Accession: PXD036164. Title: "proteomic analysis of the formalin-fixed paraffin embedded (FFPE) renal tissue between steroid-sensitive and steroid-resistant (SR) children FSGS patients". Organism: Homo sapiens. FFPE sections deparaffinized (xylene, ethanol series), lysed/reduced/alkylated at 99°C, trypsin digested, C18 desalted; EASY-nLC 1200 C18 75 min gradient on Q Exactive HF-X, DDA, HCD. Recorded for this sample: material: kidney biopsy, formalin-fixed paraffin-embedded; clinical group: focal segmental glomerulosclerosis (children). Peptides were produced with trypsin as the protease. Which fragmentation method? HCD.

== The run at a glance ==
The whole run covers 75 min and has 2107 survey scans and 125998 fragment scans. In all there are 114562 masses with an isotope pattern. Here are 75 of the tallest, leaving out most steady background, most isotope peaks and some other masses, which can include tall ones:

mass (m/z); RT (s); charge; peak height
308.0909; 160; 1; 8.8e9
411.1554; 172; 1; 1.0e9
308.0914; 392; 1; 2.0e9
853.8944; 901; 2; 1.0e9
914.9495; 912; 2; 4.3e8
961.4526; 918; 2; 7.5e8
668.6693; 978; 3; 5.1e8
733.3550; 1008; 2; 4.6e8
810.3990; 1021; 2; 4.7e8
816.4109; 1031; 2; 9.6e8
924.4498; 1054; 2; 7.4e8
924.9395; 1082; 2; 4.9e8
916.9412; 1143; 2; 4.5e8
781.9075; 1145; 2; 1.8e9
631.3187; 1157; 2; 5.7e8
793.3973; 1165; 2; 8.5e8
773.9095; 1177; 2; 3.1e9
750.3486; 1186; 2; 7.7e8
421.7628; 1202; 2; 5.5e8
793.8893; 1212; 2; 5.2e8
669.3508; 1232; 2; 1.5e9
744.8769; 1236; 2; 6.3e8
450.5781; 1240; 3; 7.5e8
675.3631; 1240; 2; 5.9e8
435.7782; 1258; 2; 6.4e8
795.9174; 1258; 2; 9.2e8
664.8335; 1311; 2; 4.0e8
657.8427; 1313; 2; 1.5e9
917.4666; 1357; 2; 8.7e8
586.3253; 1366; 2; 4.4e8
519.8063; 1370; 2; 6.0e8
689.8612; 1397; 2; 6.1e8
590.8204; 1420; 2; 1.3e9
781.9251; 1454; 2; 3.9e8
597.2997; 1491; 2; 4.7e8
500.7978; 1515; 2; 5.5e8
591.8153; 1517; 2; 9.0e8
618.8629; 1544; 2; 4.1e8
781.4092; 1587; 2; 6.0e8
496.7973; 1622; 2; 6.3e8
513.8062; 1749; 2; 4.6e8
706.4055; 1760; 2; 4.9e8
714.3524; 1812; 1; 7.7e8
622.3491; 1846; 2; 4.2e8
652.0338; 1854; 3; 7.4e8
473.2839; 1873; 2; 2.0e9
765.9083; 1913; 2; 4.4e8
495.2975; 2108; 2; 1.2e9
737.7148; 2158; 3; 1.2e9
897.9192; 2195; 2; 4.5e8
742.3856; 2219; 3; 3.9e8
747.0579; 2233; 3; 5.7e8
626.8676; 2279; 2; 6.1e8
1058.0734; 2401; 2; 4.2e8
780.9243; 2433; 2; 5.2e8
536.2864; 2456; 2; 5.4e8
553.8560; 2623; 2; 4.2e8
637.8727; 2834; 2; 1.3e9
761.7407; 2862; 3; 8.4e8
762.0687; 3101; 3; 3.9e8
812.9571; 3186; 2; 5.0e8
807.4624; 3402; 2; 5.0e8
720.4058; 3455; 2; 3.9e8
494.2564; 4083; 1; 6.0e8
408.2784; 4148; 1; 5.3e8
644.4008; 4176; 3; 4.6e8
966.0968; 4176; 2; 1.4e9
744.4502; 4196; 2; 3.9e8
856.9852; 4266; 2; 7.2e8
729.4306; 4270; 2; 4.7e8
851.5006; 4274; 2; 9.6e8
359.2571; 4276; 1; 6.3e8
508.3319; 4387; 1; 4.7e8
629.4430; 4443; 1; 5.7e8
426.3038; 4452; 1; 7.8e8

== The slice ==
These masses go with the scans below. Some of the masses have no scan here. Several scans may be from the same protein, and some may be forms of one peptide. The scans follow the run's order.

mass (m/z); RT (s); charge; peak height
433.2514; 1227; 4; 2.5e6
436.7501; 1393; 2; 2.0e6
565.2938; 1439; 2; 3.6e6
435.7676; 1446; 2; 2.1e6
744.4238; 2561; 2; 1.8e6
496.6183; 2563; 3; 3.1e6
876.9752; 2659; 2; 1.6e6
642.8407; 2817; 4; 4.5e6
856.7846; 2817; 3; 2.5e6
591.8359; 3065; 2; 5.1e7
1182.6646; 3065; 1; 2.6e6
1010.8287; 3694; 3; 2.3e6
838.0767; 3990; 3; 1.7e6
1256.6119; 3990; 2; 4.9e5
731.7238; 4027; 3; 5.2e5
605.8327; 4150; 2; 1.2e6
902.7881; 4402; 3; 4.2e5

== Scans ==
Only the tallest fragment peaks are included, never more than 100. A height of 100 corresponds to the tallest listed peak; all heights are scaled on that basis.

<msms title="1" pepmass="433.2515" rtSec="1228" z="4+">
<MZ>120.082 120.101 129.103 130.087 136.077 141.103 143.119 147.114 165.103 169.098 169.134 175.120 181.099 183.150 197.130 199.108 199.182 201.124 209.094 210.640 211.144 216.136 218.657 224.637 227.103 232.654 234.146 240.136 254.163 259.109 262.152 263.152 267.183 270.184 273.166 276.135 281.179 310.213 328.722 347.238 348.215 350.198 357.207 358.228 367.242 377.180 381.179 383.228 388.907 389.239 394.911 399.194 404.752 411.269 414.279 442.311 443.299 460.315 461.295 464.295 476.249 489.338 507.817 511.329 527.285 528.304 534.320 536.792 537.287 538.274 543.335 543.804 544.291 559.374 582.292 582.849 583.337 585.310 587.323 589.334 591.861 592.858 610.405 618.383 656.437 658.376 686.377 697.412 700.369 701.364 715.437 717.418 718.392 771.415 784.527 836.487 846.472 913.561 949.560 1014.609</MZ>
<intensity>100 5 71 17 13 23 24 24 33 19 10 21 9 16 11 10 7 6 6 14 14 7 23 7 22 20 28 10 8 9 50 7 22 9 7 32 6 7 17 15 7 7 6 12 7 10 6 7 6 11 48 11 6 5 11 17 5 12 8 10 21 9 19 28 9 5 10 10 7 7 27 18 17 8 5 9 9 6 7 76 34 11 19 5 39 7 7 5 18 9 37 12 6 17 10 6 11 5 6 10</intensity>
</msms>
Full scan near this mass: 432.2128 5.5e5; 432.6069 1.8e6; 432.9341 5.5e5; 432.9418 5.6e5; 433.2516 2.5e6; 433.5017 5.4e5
Assignment: LPRPPPPEMPESLK[Methyl]K (highly likely)
From: Solute carrier family 25 member 3 (SLC25A3, Q00325)
Annotation:
| m/z | ion |
|---|---|
| 147.114 | y1 |
| 489.338 | y4 |
| 618.383 | y5 |
| 715.437 | y6 |
| 358.228 | y6^2 |
| 846.472 | y7 |
| 536.792 | y9^2 |
| 585.310 | y10^2 |
| 211.144 | b2 |
| 367.242 | b3 |
| 464.295 | b4 |
| 232.654 | b4^2 |
| 281.179 | b5^2 |
| 129.103 | y1-18 |
| 130.087 | y1-17 |
| 697.412 | y6-18 |
| 175.120 | b3-18^2 |
| 543.335 | b5-18 |
| 183.150 | a2 |

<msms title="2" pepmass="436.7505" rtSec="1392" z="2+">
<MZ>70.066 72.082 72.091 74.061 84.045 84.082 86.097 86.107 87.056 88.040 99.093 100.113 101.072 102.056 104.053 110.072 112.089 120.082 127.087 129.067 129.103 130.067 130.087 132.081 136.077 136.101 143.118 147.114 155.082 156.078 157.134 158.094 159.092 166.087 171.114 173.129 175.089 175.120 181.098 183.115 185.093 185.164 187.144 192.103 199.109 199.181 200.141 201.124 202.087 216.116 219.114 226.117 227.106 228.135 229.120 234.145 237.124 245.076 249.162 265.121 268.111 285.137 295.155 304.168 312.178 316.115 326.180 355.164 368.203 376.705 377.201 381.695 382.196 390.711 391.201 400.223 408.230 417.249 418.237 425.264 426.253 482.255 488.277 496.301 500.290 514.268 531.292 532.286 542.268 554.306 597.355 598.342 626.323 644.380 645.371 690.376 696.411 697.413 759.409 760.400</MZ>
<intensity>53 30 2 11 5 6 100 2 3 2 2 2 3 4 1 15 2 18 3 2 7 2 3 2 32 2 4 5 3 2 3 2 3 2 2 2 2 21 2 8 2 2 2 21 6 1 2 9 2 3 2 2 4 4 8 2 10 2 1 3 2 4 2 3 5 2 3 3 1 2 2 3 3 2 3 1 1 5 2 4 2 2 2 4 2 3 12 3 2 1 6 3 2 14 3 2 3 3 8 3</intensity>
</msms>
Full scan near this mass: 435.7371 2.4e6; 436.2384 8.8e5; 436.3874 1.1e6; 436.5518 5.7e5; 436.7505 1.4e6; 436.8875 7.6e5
Assignment: LDINLER (almost certain)
From: Coiled-coil domain-containing protein 90B, mitochondrial (CCDC90B, Q9GZT6)
Annotation:
| m/z | ion |
|---|---|
| 175.120 | y1 |
| 304.168 | y2 |
| 417.249 | y3 |
| 531.292 | y4 |
| 644.380 | y5 |
| 759.409 | y6 |
| 229.120 | b2 |
| 158.094 | y1-17 |
| 400.223 | y3-17 |
| 514.268 | y4-17 |
| 201.124 | a2 |
| 84.045 | imm. E-18 |
| 86.097 | imm. L/I |
| 87.056 | imm. N |
| 88.040 | imm. D |
| 102.056 | imm. E |
| 112.089 | imm. R-17 |

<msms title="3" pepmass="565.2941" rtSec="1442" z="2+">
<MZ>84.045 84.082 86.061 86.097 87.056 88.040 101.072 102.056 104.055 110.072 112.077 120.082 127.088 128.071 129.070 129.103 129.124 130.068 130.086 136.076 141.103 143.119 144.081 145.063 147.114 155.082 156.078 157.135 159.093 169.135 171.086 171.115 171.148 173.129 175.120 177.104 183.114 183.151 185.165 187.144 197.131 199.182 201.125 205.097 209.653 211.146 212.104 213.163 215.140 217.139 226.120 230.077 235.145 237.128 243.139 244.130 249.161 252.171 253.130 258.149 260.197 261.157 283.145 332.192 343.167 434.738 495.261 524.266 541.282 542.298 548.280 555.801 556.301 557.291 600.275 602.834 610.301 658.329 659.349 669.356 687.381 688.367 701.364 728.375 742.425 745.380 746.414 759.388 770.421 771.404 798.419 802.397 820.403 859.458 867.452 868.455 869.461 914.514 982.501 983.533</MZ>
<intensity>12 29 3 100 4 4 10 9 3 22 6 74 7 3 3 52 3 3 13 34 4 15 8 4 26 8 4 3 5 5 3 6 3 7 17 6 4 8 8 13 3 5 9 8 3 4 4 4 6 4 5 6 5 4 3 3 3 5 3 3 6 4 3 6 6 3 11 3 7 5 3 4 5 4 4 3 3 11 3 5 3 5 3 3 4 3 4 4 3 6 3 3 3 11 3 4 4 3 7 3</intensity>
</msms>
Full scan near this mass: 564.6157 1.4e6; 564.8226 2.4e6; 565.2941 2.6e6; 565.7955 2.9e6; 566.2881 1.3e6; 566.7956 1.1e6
Assignment: FGGPLYYANK (almost certain)
From: Sulfate anion transporter 1 (SLC26A1, Q9H2B4)
Annotation:
| m/z | ion |
|---|---|
| 147.114 | y1 |
| 261.157 | y2 |
| 332.192 | y3 |
| 495.261 | y4 |
| 658.329 | y5 |
| 771.404 | y6 |
| 868.455 | y7 |
| 434.738 | y7^2 |
| 982.501 | y9 |
| 205.097 | b2 |
| 129.103 | y1-18 |
| 130.086 | y1-17 |
| 244.130 | y2-17 |
| 177.104 | a2 |
| 212.104 | int. GGP |
| 84.082 | imm. K-17 |
| 86.097 | imm. L/I |
| 87.056 | imm. N |
| 120.082 | imm. F |
| 136.076 | imm. Y |

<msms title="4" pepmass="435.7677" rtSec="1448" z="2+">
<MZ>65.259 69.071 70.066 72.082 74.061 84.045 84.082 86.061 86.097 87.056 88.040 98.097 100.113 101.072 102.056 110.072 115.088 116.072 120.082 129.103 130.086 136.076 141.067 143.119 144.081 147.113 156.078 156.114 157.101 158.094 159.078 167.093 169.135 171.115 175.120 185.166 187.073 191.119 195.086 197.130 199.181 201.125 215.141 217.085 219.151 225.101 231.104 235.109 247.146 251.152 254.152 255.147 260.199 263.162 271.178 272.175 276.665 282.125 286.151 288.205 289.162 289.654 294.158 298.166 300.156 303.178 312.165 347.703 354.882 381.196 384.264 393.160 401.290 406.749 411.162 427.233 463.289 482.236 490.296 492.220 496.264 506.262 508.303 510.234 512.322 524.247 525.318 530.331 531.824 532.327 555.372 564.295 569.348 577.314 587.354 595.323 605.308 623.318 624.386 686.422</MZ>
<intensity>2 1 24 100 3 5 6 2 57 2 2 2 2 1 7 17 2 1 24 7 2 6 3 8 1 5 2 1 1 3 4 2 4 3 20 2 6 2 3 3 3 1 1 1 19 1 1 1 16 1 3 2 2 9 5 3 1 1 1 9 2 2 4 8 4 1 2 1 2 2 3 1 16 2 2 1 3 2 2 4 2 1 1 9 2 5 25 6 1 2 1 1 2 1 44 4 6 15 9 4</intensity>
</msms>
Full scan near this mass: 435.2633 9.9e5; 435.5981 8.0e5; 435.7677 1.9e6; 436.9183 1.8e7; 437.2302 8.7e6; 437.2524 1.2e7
Assignment: FVVPK[Formyl]PR (highly likely)
From: Solute carrier family 25 member 3 (SLC25A3, Q00325)
Annotation:
| m/z | ion |
|---|---|
| 175.120 | y1 |
| 272.175 | y2 |
| 525.318 | y4 |
| 263.162 | y4^2 |
| 624.386 | y5 |
| 247.146 | b2 |
| 158.094 | y1-17 |
| 255.147 | y2-17 |
| 219.151 | a2 |
| 70.066 | imm. P |
| 72.082 | imm. V |
| 120.082 | imm. F |

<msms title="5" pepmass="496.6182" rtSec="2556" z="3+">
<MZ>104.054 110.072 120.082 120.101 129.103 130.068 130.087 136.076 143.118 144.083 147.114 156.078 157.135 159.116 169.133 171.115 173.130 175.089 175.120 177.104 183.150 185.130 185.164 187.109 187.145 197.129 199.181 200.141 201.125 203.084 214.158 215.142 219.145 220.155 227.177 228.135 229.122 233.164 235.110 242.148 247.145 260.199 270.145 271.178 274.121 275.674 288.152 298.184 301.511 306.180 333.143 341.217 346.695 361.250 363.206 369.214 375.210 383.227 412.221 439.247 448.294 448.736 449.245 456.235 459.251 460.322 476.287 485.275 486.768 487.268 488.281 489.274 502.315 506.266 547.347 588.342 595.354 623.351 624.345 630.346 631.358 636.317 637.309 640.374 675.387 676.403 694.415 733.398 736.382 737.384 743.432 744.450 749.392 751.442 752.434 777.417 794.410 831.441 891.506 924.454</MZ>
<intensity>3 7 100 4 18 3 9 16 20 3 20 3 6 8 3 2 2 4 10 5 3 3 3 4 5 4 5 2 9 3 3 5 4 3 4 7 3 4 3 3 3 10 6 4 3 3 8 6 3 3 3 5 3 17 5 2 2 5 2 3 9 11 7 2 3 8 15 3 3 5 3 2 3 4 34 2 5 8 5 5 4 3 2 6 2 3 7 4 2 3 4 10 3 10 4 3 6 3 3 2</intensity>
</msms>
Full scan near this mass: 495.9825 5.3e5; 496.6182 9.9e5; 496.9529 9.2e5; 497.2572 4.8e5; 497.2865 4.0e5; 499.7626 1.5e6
Assignment: YK[Methyl]GIFNGFSVTLK (highly likely)
From: Solute carrier family 25 member 3 (SLC25A3, Q00325)
Annotation:
| m/z | ion |
|---|---|
| 147.114 | y1 |
| 260.199 | y2 |
| 361.250 | y3 |
| 460.322 | y4 |
| 547.347 | y5 |
| 694.415 | y6 |
| 751.442 | y7 |
| 306.180 | b2 |
| 363.206 | b3 |
| 476.287 | b4 |
| 623.351 | b5 |
| 737.384 | b6 |
| 794.410 | b7 |
| 129.103 | y1-18 |
| 130.087 | y1-17 |
| 676.403 | y6-18 |
| 924.454 | b8-17 |
| 448.294 | a4 |
| 143.118 | int. GI-28 |
| 171.115 | int. GI |
| 173.130 | int. VT-28 |
| 187.109 | int. SV |
| 200.141 | int. K[Methyl]G |
| 201.125 | int. VT |
| 235.110 | int. FS |
| 120.082 | imm. F |
| 136.076 | imm. Y |

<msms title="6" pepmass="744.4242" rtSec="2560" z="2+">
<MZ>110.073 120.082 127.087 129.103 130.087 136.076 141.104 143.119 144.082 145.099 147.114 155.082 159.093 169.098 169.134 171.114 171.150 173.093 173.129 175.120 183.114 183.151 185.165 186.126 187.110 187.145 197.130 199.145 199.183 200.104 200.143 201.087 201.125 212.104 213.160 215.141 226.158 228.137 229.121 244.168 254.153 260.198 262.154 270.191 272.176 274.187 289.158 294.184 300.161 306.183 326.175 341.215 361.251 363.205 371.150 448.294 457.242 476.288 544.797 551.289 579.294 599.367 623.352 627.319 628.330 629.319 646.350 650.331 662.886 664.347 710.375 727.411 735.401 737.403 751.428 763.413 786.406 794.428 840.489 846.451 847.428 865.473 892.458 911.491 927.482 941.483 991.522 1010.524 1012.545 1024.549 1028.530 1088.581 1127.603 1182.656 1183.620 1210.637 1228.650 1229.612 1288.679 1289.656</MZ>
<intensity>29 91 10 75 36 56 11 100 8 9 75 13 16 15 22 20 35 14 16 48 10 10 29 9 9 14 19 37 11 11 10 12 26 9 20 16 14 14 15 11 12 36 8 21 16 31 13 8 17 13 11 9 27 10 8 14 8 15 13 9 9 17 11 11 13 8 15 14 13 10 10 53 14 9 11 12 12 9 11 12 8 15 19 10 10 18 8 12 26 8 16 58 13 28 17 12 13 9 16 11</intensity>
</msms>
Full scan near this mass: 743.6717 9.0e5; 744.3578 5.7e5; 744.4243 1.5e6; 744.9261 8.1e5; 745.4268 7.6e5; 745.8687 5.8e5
The same neutral mass as scan 5, at another charge and at about the same time. Recurring here: that scan's b3, b4, b5, b7, y1, y2, y3 and y7.
Assignment: YK[Methyl]GIFNGFSVTLK (highly likely)
From: Solute carrier family 25 member 3 (SLC25A3, Q00325)
Annotation:
| m/z | ion |
|---|---|
| 147.114 | y1 |
| 260.198 | y2 |
| 361.251 | y3 |
| 751.428 | y7 |
| 865.473 | y8 |
| 1012.545 | y9 |
| 1182.656 | y11 |
| 662.886 | y12^2 |
| 306.183 | b2 |
| 363.205 | b3 |
| 476.288 | b4 |
| 623.352 | b5 |
| 737.403 | b6 |
| 794.428 | b7 |
| 941.483 | b8 |
| 1028.530 | b9 |
| 1127.603 | b10 |
| 1228.650 | b11 |
| 129.103 | y1-18 |
| 130.087 | y1-17 |
| 289.158 | b2-17 |
| 1010.524 | b9-18 |
| 1210.637 | b11-18 |
| 448.294 | a4 |
| 735.401 | precursor-18^2 |
| 120.082 | imm. F |
| 136.076 | imm. Y |

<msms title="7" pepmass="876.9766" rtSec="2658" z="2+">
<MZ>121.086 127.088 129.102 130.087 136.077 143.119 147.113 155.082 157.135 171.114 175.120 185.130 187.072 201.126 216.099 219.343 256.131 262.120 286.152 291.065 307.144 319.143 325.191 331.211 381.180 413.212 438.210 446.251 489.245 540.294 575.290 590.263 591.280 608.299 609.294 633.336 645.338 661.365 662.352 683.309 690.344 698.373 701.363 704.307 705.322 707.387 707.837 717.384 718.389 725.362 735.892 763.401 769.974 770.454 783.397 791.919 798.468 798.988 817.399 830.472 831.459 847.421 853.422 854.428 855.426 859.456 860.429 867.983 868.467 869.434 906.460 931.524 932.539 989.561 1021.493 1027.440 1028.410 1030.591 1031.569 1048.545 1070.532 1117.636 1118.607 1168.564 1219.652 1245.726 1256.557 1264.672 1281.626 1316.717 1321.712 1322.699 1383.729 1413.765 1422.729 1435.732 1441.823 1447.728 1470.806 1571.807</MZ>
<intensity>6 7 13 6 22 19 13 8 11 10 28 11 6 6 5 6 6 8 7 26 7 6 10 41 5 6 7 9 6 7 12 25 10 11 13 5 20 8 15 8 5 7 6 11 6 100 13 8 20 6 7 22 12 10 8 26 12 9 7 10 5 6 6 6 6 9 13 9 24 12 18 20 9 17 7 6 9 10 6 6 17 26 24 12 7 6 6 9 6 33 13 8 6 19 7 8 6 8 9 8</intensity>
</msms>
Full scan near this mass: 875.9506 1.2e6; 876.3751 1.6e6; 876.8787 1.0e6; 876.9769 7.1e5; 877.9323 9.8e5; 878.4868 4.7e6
Assignment: GIFNGFSVTLK[Methyl]EDGVR (more likely than not); else GIFNGFSVTLKE[Methyl]DGVR (less likely); else GIFNGFSVTLKED[Methyl]GVR (less likely)
The site of the modification is ambiguous.
From: Solute carrier family 25 member 3 (SLC25A3, Q00325)
Annotation, taking the likeliest candidate:
| m/z | ion |
|---|---|
| 175.120 | y1 |
| 331.211 | y3 |
| 717.384 | y6 |
| 830.472 | y7 |
| 931.524 | y8 |
| 1030.591 | y9 |
| 1117.636 | y10 |
| 1264.672 | y11 |
| 1321.712 | y12 |
| 661.365 | y12^2 |
| 1435.732 | y13 |
| 718.389 | y13^2 |
| 791.919 | y14^2 |
| 171.114 | b2 |
| 489.245 | b5 |
| 1422.729 | b13 |
| 783.397 | y14-17^2 |
| 705.322 | b7-18 |
| 645.338 | b12-18^2 |
| 143.119 | a2 |
| 868.467 | precursor-17^2 |
| 319.143 | int. FNG |

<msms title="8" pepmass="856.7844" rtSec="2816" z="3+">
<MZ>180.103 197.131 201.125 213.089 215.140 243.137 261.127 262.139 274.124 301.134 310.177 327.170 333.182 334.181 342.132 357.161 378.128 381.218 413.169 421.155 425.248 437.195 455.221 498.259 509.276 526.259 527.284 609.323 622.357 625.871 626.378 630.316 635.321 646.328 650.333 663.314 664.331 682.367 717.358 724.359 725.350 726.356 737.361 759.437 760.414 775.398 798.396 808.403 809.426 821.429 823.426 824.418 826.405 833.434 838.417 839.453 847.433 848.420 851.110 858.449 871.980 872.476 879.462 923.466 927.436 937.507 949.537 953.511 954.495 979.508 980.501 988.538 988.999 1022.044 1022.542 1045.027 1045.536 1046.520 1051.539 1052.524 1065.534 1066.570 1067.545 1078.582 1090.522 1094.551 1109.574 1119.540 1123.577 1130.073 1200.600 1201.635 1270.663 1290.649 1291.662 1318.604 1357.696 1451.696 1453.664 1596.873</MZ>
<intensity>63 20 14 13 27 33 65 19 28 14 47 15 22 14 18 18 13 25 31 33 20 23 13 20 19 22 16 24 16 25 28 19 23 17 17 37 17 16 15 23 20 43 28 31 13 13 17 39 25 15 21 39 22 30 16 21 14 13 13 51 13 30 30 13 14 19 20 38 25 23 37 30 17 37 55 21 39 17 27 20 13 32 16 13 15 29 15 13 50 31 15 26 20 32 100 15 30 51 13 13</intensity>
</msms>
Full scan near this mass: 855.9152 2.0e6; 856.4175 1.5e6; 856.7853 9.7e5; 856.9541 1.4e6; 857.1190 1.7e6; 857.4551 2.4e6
Assignment: APDELHYTYLDTFGRPVIVAYK (highly likely)
From: Dolichyl-diphosphooligosaccharide--protein glycosyltransferase subunit 1 (RPN1, P04843)
Annotation:
| m/z | ion |
|---|---|
| 310.177 | y2 |
| 381.218 | y3 |
| 625.871 | y11^2 |
| 871.980 | y15^2 |
| 953.511 | y16^2 |
| 1022.044 | y17^2 |
| 1078.582 | y18^2 |
| 1200.600 | y20^2 |
| 413.169 | b4 |
| 526.259 | b5 |
| 663.314 | b6 |
| 927.436 | b8 |
| 1318.604 | b11 |
| 1045.027 | b18^2 |
| 1094.551 | b19^2 |
| 1130.073 | b20^2 |
| 498.259 | a5 |
| 635.321 | a6 |
| 851.110 | precursor-17^3 |
| 626.378 | y11^2 isotope |
| 1022.542 | y17^2 isotope |
| 1045.536 | b18^2 isotope |

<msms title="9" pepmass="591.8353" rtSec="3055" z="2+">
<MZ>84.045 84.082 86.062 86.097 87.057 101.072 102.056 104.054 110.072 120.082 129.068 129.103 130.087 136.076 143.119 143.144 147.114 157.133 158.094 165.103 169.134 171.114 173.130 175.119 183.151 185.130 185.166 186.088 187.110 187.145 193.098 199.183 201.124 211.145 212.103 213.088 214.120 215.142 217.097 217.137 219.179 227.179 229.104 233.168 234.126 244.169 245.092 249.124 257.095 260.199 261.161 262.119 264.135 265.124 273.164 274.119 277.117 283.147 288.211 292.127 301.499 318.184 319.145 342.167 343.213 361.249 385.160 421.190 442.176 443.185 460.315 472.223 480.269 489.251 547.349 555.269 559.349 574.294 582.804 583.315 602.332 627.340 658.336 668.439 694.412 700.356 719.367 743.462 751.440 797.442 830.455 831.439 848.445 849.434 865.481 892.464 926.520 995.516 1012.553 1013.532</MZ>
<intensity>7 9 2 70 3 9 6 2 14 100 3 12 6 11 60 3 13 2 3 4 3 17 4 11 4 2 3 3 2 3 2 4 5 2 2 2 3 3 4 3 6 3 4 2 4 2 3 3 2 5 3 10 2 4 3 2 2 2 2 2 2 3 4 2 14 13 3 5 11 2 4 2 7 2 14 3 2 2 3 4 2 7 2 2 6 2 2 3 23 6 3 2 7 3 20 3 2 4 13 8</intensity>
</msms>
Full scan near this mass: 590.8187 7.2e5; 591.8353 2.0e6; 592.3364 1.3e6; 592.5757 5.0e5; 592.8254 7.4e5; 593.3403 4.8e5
Relative to scan 5, the neutral mass is about 305.18 Da lighter. The peaks in common include scan 5's y1, y2, y3, y4, y5, y6 and y7. Moved by the same mass: scan 5's b4 to 171.114 (b2 here).
Assignment: GIFNGFSVTLK (almost certain)
From: Solute carrier family 25 member 3 (SLC25A3, Q00325)
Annotation:
| m/z | ion |
|---|---|
| 147.114 | y1 |
| 260.199 | y2 |
| 361.249 | y3 |
| 460.315 | y4 |
| 547.349 | y5 |
| 694.412 | y6 |
| 751.440 | y7 |
| 865.481 | y8 |
| 1012.553 | y9 |
| 171.114 | b2 |
| 318.184 | b3 |
| 489.251 | b5 |
| 129.103 | y1-18 |
| 130.087 | y1-17 |
| 472.223 | b5-17 |
| 143.119 | a2 |
| 583.315 | precursor-17^2 |
| 173.130 | int. VT-28 |
| 187.110 | int. SV |
| 187.145 | int. TL-28 |
| 201.124 | int. VT |
| 215.142 | int. TL |
| 233.168 | int. IF-28 |
| 234.126 | int. FN-28 |
| 261.161 | int. IF |
| 262.119 | int. FN |
| 319.145 | int. FNG |
| 84.082 | imm. K-17 |
| 86.097 | imm. L/I |
| 87.057 | imm. N |
| 120.082 | imm. F |

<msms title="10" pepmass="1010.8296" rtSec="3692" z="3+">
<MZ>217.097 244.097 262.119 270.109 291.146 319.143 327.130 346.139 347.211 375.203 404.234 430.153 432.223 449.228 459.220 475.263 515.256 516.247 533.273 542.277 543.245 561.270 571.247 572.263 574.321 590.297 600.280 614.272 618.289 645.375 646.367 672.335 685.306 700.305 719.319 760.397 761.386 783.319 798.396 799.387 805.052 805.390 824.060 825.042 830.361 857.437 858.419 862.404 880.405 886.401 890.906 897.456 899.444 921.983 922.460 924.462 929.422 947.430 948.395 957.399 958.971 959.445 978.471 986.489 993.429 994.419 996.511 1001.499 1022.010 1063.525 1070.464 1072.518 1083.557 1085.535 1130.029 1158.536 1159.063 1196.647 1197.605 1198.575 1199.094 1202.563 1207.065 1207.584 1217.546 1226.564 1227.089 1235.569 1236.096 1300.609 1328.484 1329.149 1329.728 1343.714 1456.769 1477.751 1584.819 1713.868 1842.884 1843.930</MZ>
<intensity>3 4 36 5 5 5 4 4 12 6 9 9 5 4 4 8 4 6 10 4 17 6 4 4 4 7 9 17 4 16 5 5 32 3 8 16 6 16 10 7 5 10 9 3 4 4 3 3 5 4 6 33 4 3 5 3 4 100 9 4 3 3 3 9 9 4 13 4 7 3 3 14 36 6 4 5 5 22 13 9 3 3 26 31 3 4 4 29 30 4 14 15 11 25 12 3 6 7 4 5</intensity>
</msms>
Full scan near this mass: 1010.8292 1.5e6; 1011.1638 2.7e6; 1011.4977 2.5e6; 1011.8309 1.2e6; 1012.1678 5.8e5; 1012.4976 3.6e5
Assignment: GGFLGEGPGDTAEEEQLFLSVHDAVQTAR (almost certain)
From: Sulfate anion transporter 1 (SLC26A1, Q9H2B4)
Annotation:
| m/z | ion |
|---|---|
| 475.263 | y4 |
| 574.321 | y5 |
| 645.375 | y6 |
| 760.397 | y7 |
| 897.456 | y8 |
| 449.228 | y8^2 |
| 996.511 | y9 |
| 1083.557 | y10 |
| 542.277 | y10^2 |
| 1196.647 | y11 |
| 1343.714 | y12 |
| 1456.769 | y13 |
| 1584.819 | y14 |
| 1713.868 | y15 |
| 857.437 | y15^2 |
| 921.983 | y16^2 |
| 986.489 | y17^2 |
| 1022.010 | y18^2 |
| 1072.518 | y19^2 |
| 1130.029 | y20^2 |
| 1158.536 | y21^2 |
| 1207.065 | y22^2 |
| 262.119 | b3 |
| 375.203 | b4 |
| 432.223 | b5 |
| 561.270 | b6 |
| 618.289 | b7 |
| 533.273 | y10-18^2 |
| 1063.525 | y19-18^2 |
| 1198.575 | y22-17^2 |
| 1227.089 | y23-17^2 |
| 600.280 | b7-18 |
| 590.297 | a7 |
| 270.109 | int. PGD |
| 327.130 | int. GPGD |

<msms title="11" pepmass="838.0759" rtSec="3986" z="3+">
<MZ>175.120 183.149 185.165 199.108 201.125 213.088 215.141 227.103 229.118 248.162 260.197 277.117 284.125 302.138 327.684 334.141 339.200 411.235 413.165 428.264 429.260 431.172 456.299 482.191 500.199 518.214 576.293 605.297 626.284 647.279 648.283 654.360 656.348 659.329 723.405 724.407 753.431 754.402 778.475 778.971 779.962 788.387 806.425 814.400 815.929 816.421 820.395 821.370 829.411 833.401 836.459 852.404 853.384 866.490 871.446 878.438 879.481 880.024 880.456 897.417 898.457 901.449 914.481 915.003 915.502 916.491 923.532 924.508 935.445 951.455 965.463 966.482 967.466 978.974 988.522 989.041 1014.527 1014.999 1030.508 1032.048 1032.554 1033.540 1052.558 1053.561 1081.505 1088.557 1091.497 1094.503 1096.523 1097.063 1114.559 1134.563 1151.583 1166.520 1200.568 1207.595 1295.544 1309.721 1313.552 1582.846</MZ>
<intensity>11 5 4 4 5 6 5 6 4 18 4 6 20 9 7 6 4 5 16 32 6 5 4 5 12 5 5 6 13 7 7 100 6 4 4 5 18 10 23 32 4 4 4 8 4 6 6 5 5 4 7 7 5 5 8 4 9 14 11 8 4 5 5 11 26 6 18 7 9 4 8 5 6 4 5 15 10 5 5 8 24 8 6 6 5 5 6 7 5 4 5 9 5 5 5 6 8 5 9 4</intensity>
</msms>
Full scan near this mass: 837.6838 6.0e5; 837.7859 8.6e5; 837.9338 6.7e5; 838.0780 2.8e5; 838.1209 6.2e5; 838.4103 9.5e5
Assignment: IGDTAFYEDATEFEGLVPEPGVR (highly likely)
From: Sulfate anion transporter 1 (SLC26A1, Q9H2B4)
Annotation:
| m/z | ion |
|---|---|
| 175.120 | y1 |
| 428.264 | y4 |
| 654.360 | y6 |
| 327.684 | y6^2 |
| 753.431 | y7 |
| 923.532 | y9 |
| 605.297 | b6 |
| 1313.552 | b12 |
| 411.235 | y4-17 |
| 1166.520 | b11-18 |
| 1295.544 | b12-18 |
| 284.125 | int. EPG |
| 302.138 | int. ATE |
| 334.141 | int. FEG |

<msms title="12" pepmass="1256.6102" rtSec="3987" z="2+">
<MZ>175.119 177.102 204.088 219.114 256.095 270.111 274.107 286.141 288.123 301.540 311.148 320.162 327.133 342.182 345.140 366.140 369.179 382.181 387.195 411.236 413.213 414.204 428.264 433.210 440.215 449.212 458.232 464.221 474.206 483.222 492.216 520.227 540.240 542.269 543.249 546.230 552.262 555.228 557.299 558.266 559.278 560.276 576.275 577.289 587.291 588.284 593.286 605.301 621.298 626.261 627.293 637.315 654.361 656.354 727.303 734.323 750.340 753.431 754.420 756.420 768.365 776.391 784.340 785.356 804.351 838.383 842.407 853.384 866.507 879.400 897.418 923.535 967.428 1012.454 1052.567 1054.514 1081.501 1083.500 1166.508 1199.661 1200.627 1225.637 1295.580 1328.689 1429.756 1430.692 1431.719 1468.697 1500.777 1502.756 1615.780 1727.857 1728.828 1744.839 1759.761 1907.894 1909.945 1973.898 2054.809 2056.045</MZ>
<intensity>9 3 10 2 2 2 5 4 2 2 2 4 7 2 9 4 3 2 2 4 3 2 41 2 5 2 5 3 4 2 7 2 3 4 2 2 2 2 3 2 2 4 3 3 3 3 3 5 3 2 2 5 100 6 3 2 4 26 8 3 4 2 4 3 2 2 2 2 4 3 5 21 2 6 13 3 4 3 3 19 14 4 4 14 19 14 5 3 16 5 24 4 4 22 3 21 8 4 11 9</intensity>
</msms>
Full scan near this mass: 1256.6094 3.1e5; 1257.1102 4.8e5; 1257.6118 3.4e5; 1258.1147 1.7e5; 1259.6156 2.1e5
The same neutral mass as scan 11, in a different charge state and at about the same time. Shared peaks include that scan's b6, y1, y4, y6, y7 and y9.
Assignment: IGDTAFYEDATEFEGLVPEPGVR (almost certain)
From: Sulfate anion transporter 1 (SLC26A1, Q9H2B4)
Annotation:
| m/z | ion |
|---|---|
| 175.119 | y1 |
| 428.264 | y4 |
| 557.299 | y5 |
| 654.361 | y6 |
| 753.431 | y7 |
| 866.507 | y8 |
| 923.535 | y9 |
| 1052.567 | y10 |
| 1199.661 | y11 |
| 1328.689 | y12 |
| 1429.756 | y13 |
| 1500.777 | y14 |
| 1615.780 | y15 |
| 1744.839 | y16 |
| 1907.894 | y17 |
| 286.141 | b3 |
| 458.232 | b5 |
| 605.301 | b6 |
| 768.365 | b7 |
| 1759.761 | b16 |
| 411.236 | y4-17 |
| 1054.514 | y19-18^2 |
| 369.179 | b4-18 |
| 440.215 | b5-18 |
| 587.291 | b6-18 |
| 750.340 | b7-18 |
| 879.400 | b8-18 |
| 1166.508 | b11-18 |
| 219.114 | int. AF |
| 256.095 | int. GDT-18 |
| 270.111 | int. DTA-18 |
| 274.107 | int. GDT |
| 288.123 | int. DTA |
| 320.162 | int. TAF |
| 345.140 | int. GDTA |
| 382.181 | int. AFY |

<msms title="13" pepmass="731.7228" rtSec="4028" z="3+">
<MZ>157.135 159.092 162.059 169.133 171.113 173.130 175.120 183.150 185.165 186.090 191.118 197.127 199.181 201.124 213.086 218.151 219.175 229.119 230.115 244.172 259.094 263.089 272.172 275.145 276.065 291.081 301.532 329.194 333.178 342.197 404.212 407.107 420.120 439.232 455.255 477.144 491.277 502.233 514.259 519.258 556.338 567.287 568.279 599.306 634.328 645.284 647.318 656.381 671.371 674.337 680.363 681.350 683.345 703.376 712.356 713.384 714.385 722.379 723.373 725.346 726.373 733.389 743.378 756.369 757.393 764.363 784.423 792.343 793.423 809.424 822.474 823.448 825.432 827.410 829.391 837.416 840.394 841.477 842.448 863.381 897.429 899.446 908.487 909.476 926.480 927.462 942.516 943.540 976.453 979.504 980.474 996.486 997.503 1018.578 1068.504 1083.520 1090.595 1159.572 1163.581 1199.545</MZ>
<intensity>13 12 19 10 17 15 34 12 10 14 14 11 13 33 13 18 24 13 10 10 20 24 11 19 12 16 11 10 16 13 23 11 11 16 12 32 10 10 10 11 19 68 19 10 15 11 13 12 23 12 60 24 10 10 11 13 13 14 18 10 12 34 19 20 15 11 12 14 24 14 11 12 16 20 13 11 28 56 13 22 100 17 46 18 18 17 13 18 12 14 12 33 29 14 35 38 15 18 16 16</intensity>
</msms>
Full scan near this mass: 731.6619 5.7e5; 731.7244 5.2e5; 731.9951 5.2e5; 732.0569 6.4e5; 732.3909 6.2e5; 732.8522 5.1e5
Assignment: GLGGAVQELTALSVGC[Carbamidomethyl]IQTYR (almost certain)
From: BLOC-1-related complex subunit 6 (BORCS6, Q96GS4)
Annotation:
| m/z | ion |
|---|---|
| 175.120 | y1 |
| 439.232 | y3 |
| 567.287 | y4 |
| 680.363 | y5 |
| 840.394 | y6 |
| 897.429 | y7 |
| 996.486 | y8 |
| 1083.520 | y9 |
| 634.328 | y11^2 |
| 171.113 | b2 |
| 455.255 | b6 |
| 712.356 | b8 |
| 825.432 | b9 |
| 926.480 | b10 |
| 275.145 | y4-18^2 |
| 908.487 | b10-18 |
| 909.476 | b10-17 |
| 979.504 | b11-18 |

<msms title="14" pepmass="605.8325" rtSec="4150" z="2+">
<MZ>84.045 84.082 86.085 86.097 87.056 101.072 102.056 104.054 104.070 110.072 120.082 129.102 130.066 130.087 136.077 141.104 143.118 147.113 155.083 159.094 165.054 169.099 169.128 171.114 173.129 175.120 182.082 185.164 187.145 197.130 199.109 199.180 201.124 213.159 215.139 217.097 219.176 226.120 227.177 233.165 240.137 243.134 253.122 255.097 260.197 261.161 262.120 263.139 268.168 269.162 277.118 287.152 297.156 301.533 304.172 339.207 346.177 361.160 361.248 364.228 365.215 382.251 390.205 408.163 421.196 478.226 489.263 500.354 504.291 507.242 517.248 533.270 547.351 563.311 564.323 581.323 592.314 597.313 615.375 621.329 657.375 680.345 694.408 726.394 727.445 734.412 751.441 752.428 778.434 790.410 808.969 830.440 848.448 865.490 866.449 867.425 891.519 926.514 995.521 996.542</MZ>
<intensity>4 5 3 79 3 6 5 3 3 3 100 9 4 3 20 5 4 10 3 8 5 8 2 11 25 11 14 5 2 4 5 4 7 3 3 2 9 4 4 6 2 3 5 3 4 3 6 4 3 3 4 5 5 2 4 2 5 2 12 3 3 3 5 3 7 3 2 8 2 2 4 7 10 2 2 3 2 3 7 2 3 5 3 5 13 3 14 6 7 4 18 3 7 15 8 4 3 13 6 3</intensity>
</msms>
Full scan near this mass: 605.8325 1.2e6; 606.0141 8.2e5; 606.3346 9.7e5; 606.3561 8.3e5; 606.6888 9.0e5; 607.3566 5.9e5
Against scan 9, this peptide measures about 27.99 Da heavier. The peaks in common include scan 9's y1, y2, y3, y5, y6, y7 and y8. Shifted by that mass: scan 9's b2 to 199.109, b3 to 346.177, b5 to 517.248.
Assignment: [Formyl]-GIFNGFSVTLK (highly likely)
From: Solute carrier family 25 member 3 (SLC25A3, Q00325)
Annotation:
| m/z | ion |
|---|---|
| 147.113 | y1 |
| 260.197 | y2 |
| 361.248 | y3 |
| 547.351 | y5 |
| 694.408 | y6 |
| 751.441 | y7 |
| 865.490 | y8 |
| 563.311 | y10^2 |
| 199.109 | b2 |
| 346.177 | b3 |
| 517.248 | b5 |
| 129.102 | y1-18 |
| 130.087 | y1-17 |
| 734.412 | y7-17 |
| 848.448 | y8-17 |
| 995.521 | y9-17 |
| 171.114 | a2 |
| 597.313 | precursor-17^2 |
| 173.129 | int. VT-28 |
| 187.145 | int. TL-28 |
| 197.130 | int. TL-18 |
| 201.124 | int. VT |
| 215.139 | int. TL |
| 233.165 | int. IF-28 |
| 261.161 | int. IF |
| 262.120 | int. FN |
| 84.082 | imm. K-17 |
| 86.097 | imm. L/I |
| 87.056 | imm. N |
| 120.082 | imm. F |

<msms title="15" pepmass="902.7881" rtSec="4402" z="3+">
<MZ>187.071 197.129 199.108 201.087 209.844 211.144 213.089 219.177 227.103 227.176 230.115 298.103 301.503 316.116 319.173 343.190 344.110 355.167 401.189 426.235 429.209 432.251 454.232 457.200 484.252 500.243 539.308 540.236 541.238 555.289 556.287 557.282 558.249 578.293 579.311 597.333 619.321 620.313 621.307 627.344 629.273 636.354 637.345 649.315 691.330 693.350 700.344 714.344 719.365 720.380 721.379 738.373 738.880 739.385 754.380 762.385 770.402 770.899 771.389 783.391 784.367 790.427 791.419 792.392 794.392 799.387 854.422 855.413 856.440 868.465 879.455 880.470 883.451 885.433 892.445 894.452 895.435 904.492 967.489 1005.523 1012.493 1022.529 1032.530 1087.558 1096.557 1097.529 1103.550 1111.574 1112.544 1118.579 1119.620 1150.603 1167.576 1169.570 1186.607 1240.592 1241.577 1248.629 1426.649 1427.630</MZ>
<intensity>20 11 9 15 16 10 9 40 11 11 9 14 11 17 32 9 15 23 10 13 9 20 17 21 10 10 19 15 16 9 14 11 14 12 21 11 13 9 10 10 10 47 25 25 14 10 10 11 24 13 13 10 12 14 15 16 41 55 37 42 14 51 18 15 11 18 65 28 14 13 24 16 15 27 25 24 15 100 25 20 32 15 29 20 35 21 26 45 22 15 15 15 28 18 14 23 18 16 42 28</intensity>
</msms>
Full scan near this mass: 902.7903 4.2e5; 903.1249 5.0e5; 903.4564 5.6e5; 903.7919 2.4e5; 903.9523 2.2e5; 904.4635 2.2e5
Assignment: APGTVLSQEEVEGELAELAM[Oxidation]GFLGSR (almost certain)
From: Protein phosphatase 1F (PPM1F, P49593)
Annotation:
| m/z | ion |
|---|---|
| 319.173 | y3 |
| 432.251 | y4 |
| 636.354 | y6 |
| 783.391 | y7 |
| 854.422 | y8 |
| 967.489 | y9 |
| 484.252 | y9^2 |
| 1096.557 | y10 |
| 1167.576 | y11 |
| 426.235 | b5 |
| 883.451 | b9 |
| 1012.493 | b10 |
| 1111.574 | b11 |
| 1240.592 | b12 |
| 1426.649 | b14 |
| 619.321 | y6-17 |
| 298.103 | int. EGE-18 |
| 316.116 | int. EGE |

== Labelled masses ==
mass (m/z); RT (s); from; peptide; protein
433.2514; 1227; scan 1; LPRPPPPEMPESLK[Methyl]K; SLC25A3
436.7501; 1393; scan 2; LDINLER; CCDC90B
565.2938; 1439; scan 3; FGGPLYYANK; SLC26A1
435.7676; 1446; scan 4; FVVPK[Formyl]PR; SLC25A3
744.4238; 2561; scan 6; YK[Methyl]GIFNGFSVTLK; SLC25A3
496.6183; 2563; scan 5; YK[Methyl]GIFNGFSVTLK; SLC25A3
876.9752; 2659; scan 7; GIFNGFSVTLK[Methyl]EDGVR (site uncertain); SLC25A3
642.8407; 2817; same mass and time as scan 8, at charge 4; APDELHYTYLDTFGRPVIVAYK; RPN1
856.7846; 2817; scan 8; APDELHYTYLDTFGRPVIVAYK; RPN1
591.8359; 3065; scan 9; GIFNGFSVTLK; SLC25A3
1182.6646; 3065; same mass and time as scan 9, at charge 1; GIFNGFSVTLK; SLC25A3
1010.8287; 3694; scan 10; GGFLGEGPGDTAEEEQLFLSVHDAVQTAR; SLC26A1
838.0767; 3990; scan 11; IGDTAFYEDATEFEGLVPEPGVR; SLC26A1
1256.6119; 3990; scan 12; IGDTAFYEDATEFEGLVPEPGVR; SLC26A1
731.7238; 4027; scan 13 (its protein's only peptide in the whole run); GLGGAVQELTALSVGC[Carbamidomethyl]IQTYR; BORCS6 (rests on one peptide)
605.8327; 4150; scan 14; [Formyl]-GIFNGFSVTLK; SLC25A3
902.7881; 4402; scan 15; APGTVLSQEEVEGELAELAM[Oxidation]GFLGSR; PPM1F

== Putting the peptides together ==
- Scans 1, 4, 5, 6, 7, 9 and 14: 5 peptides of Solute carrier family 25 member 3 (SLC25A3, Q00325). These scans cover residues 100-117, 248-254 and 342-356 of its 362 residues.
- Scans 3, 10, 11 and 12: 3 peptides of Sulfate anion transporter 1 (SLC26A1, Q9H2B4). These scans cover residues 516-538, 542-551 and 660-688 of its 701 residues.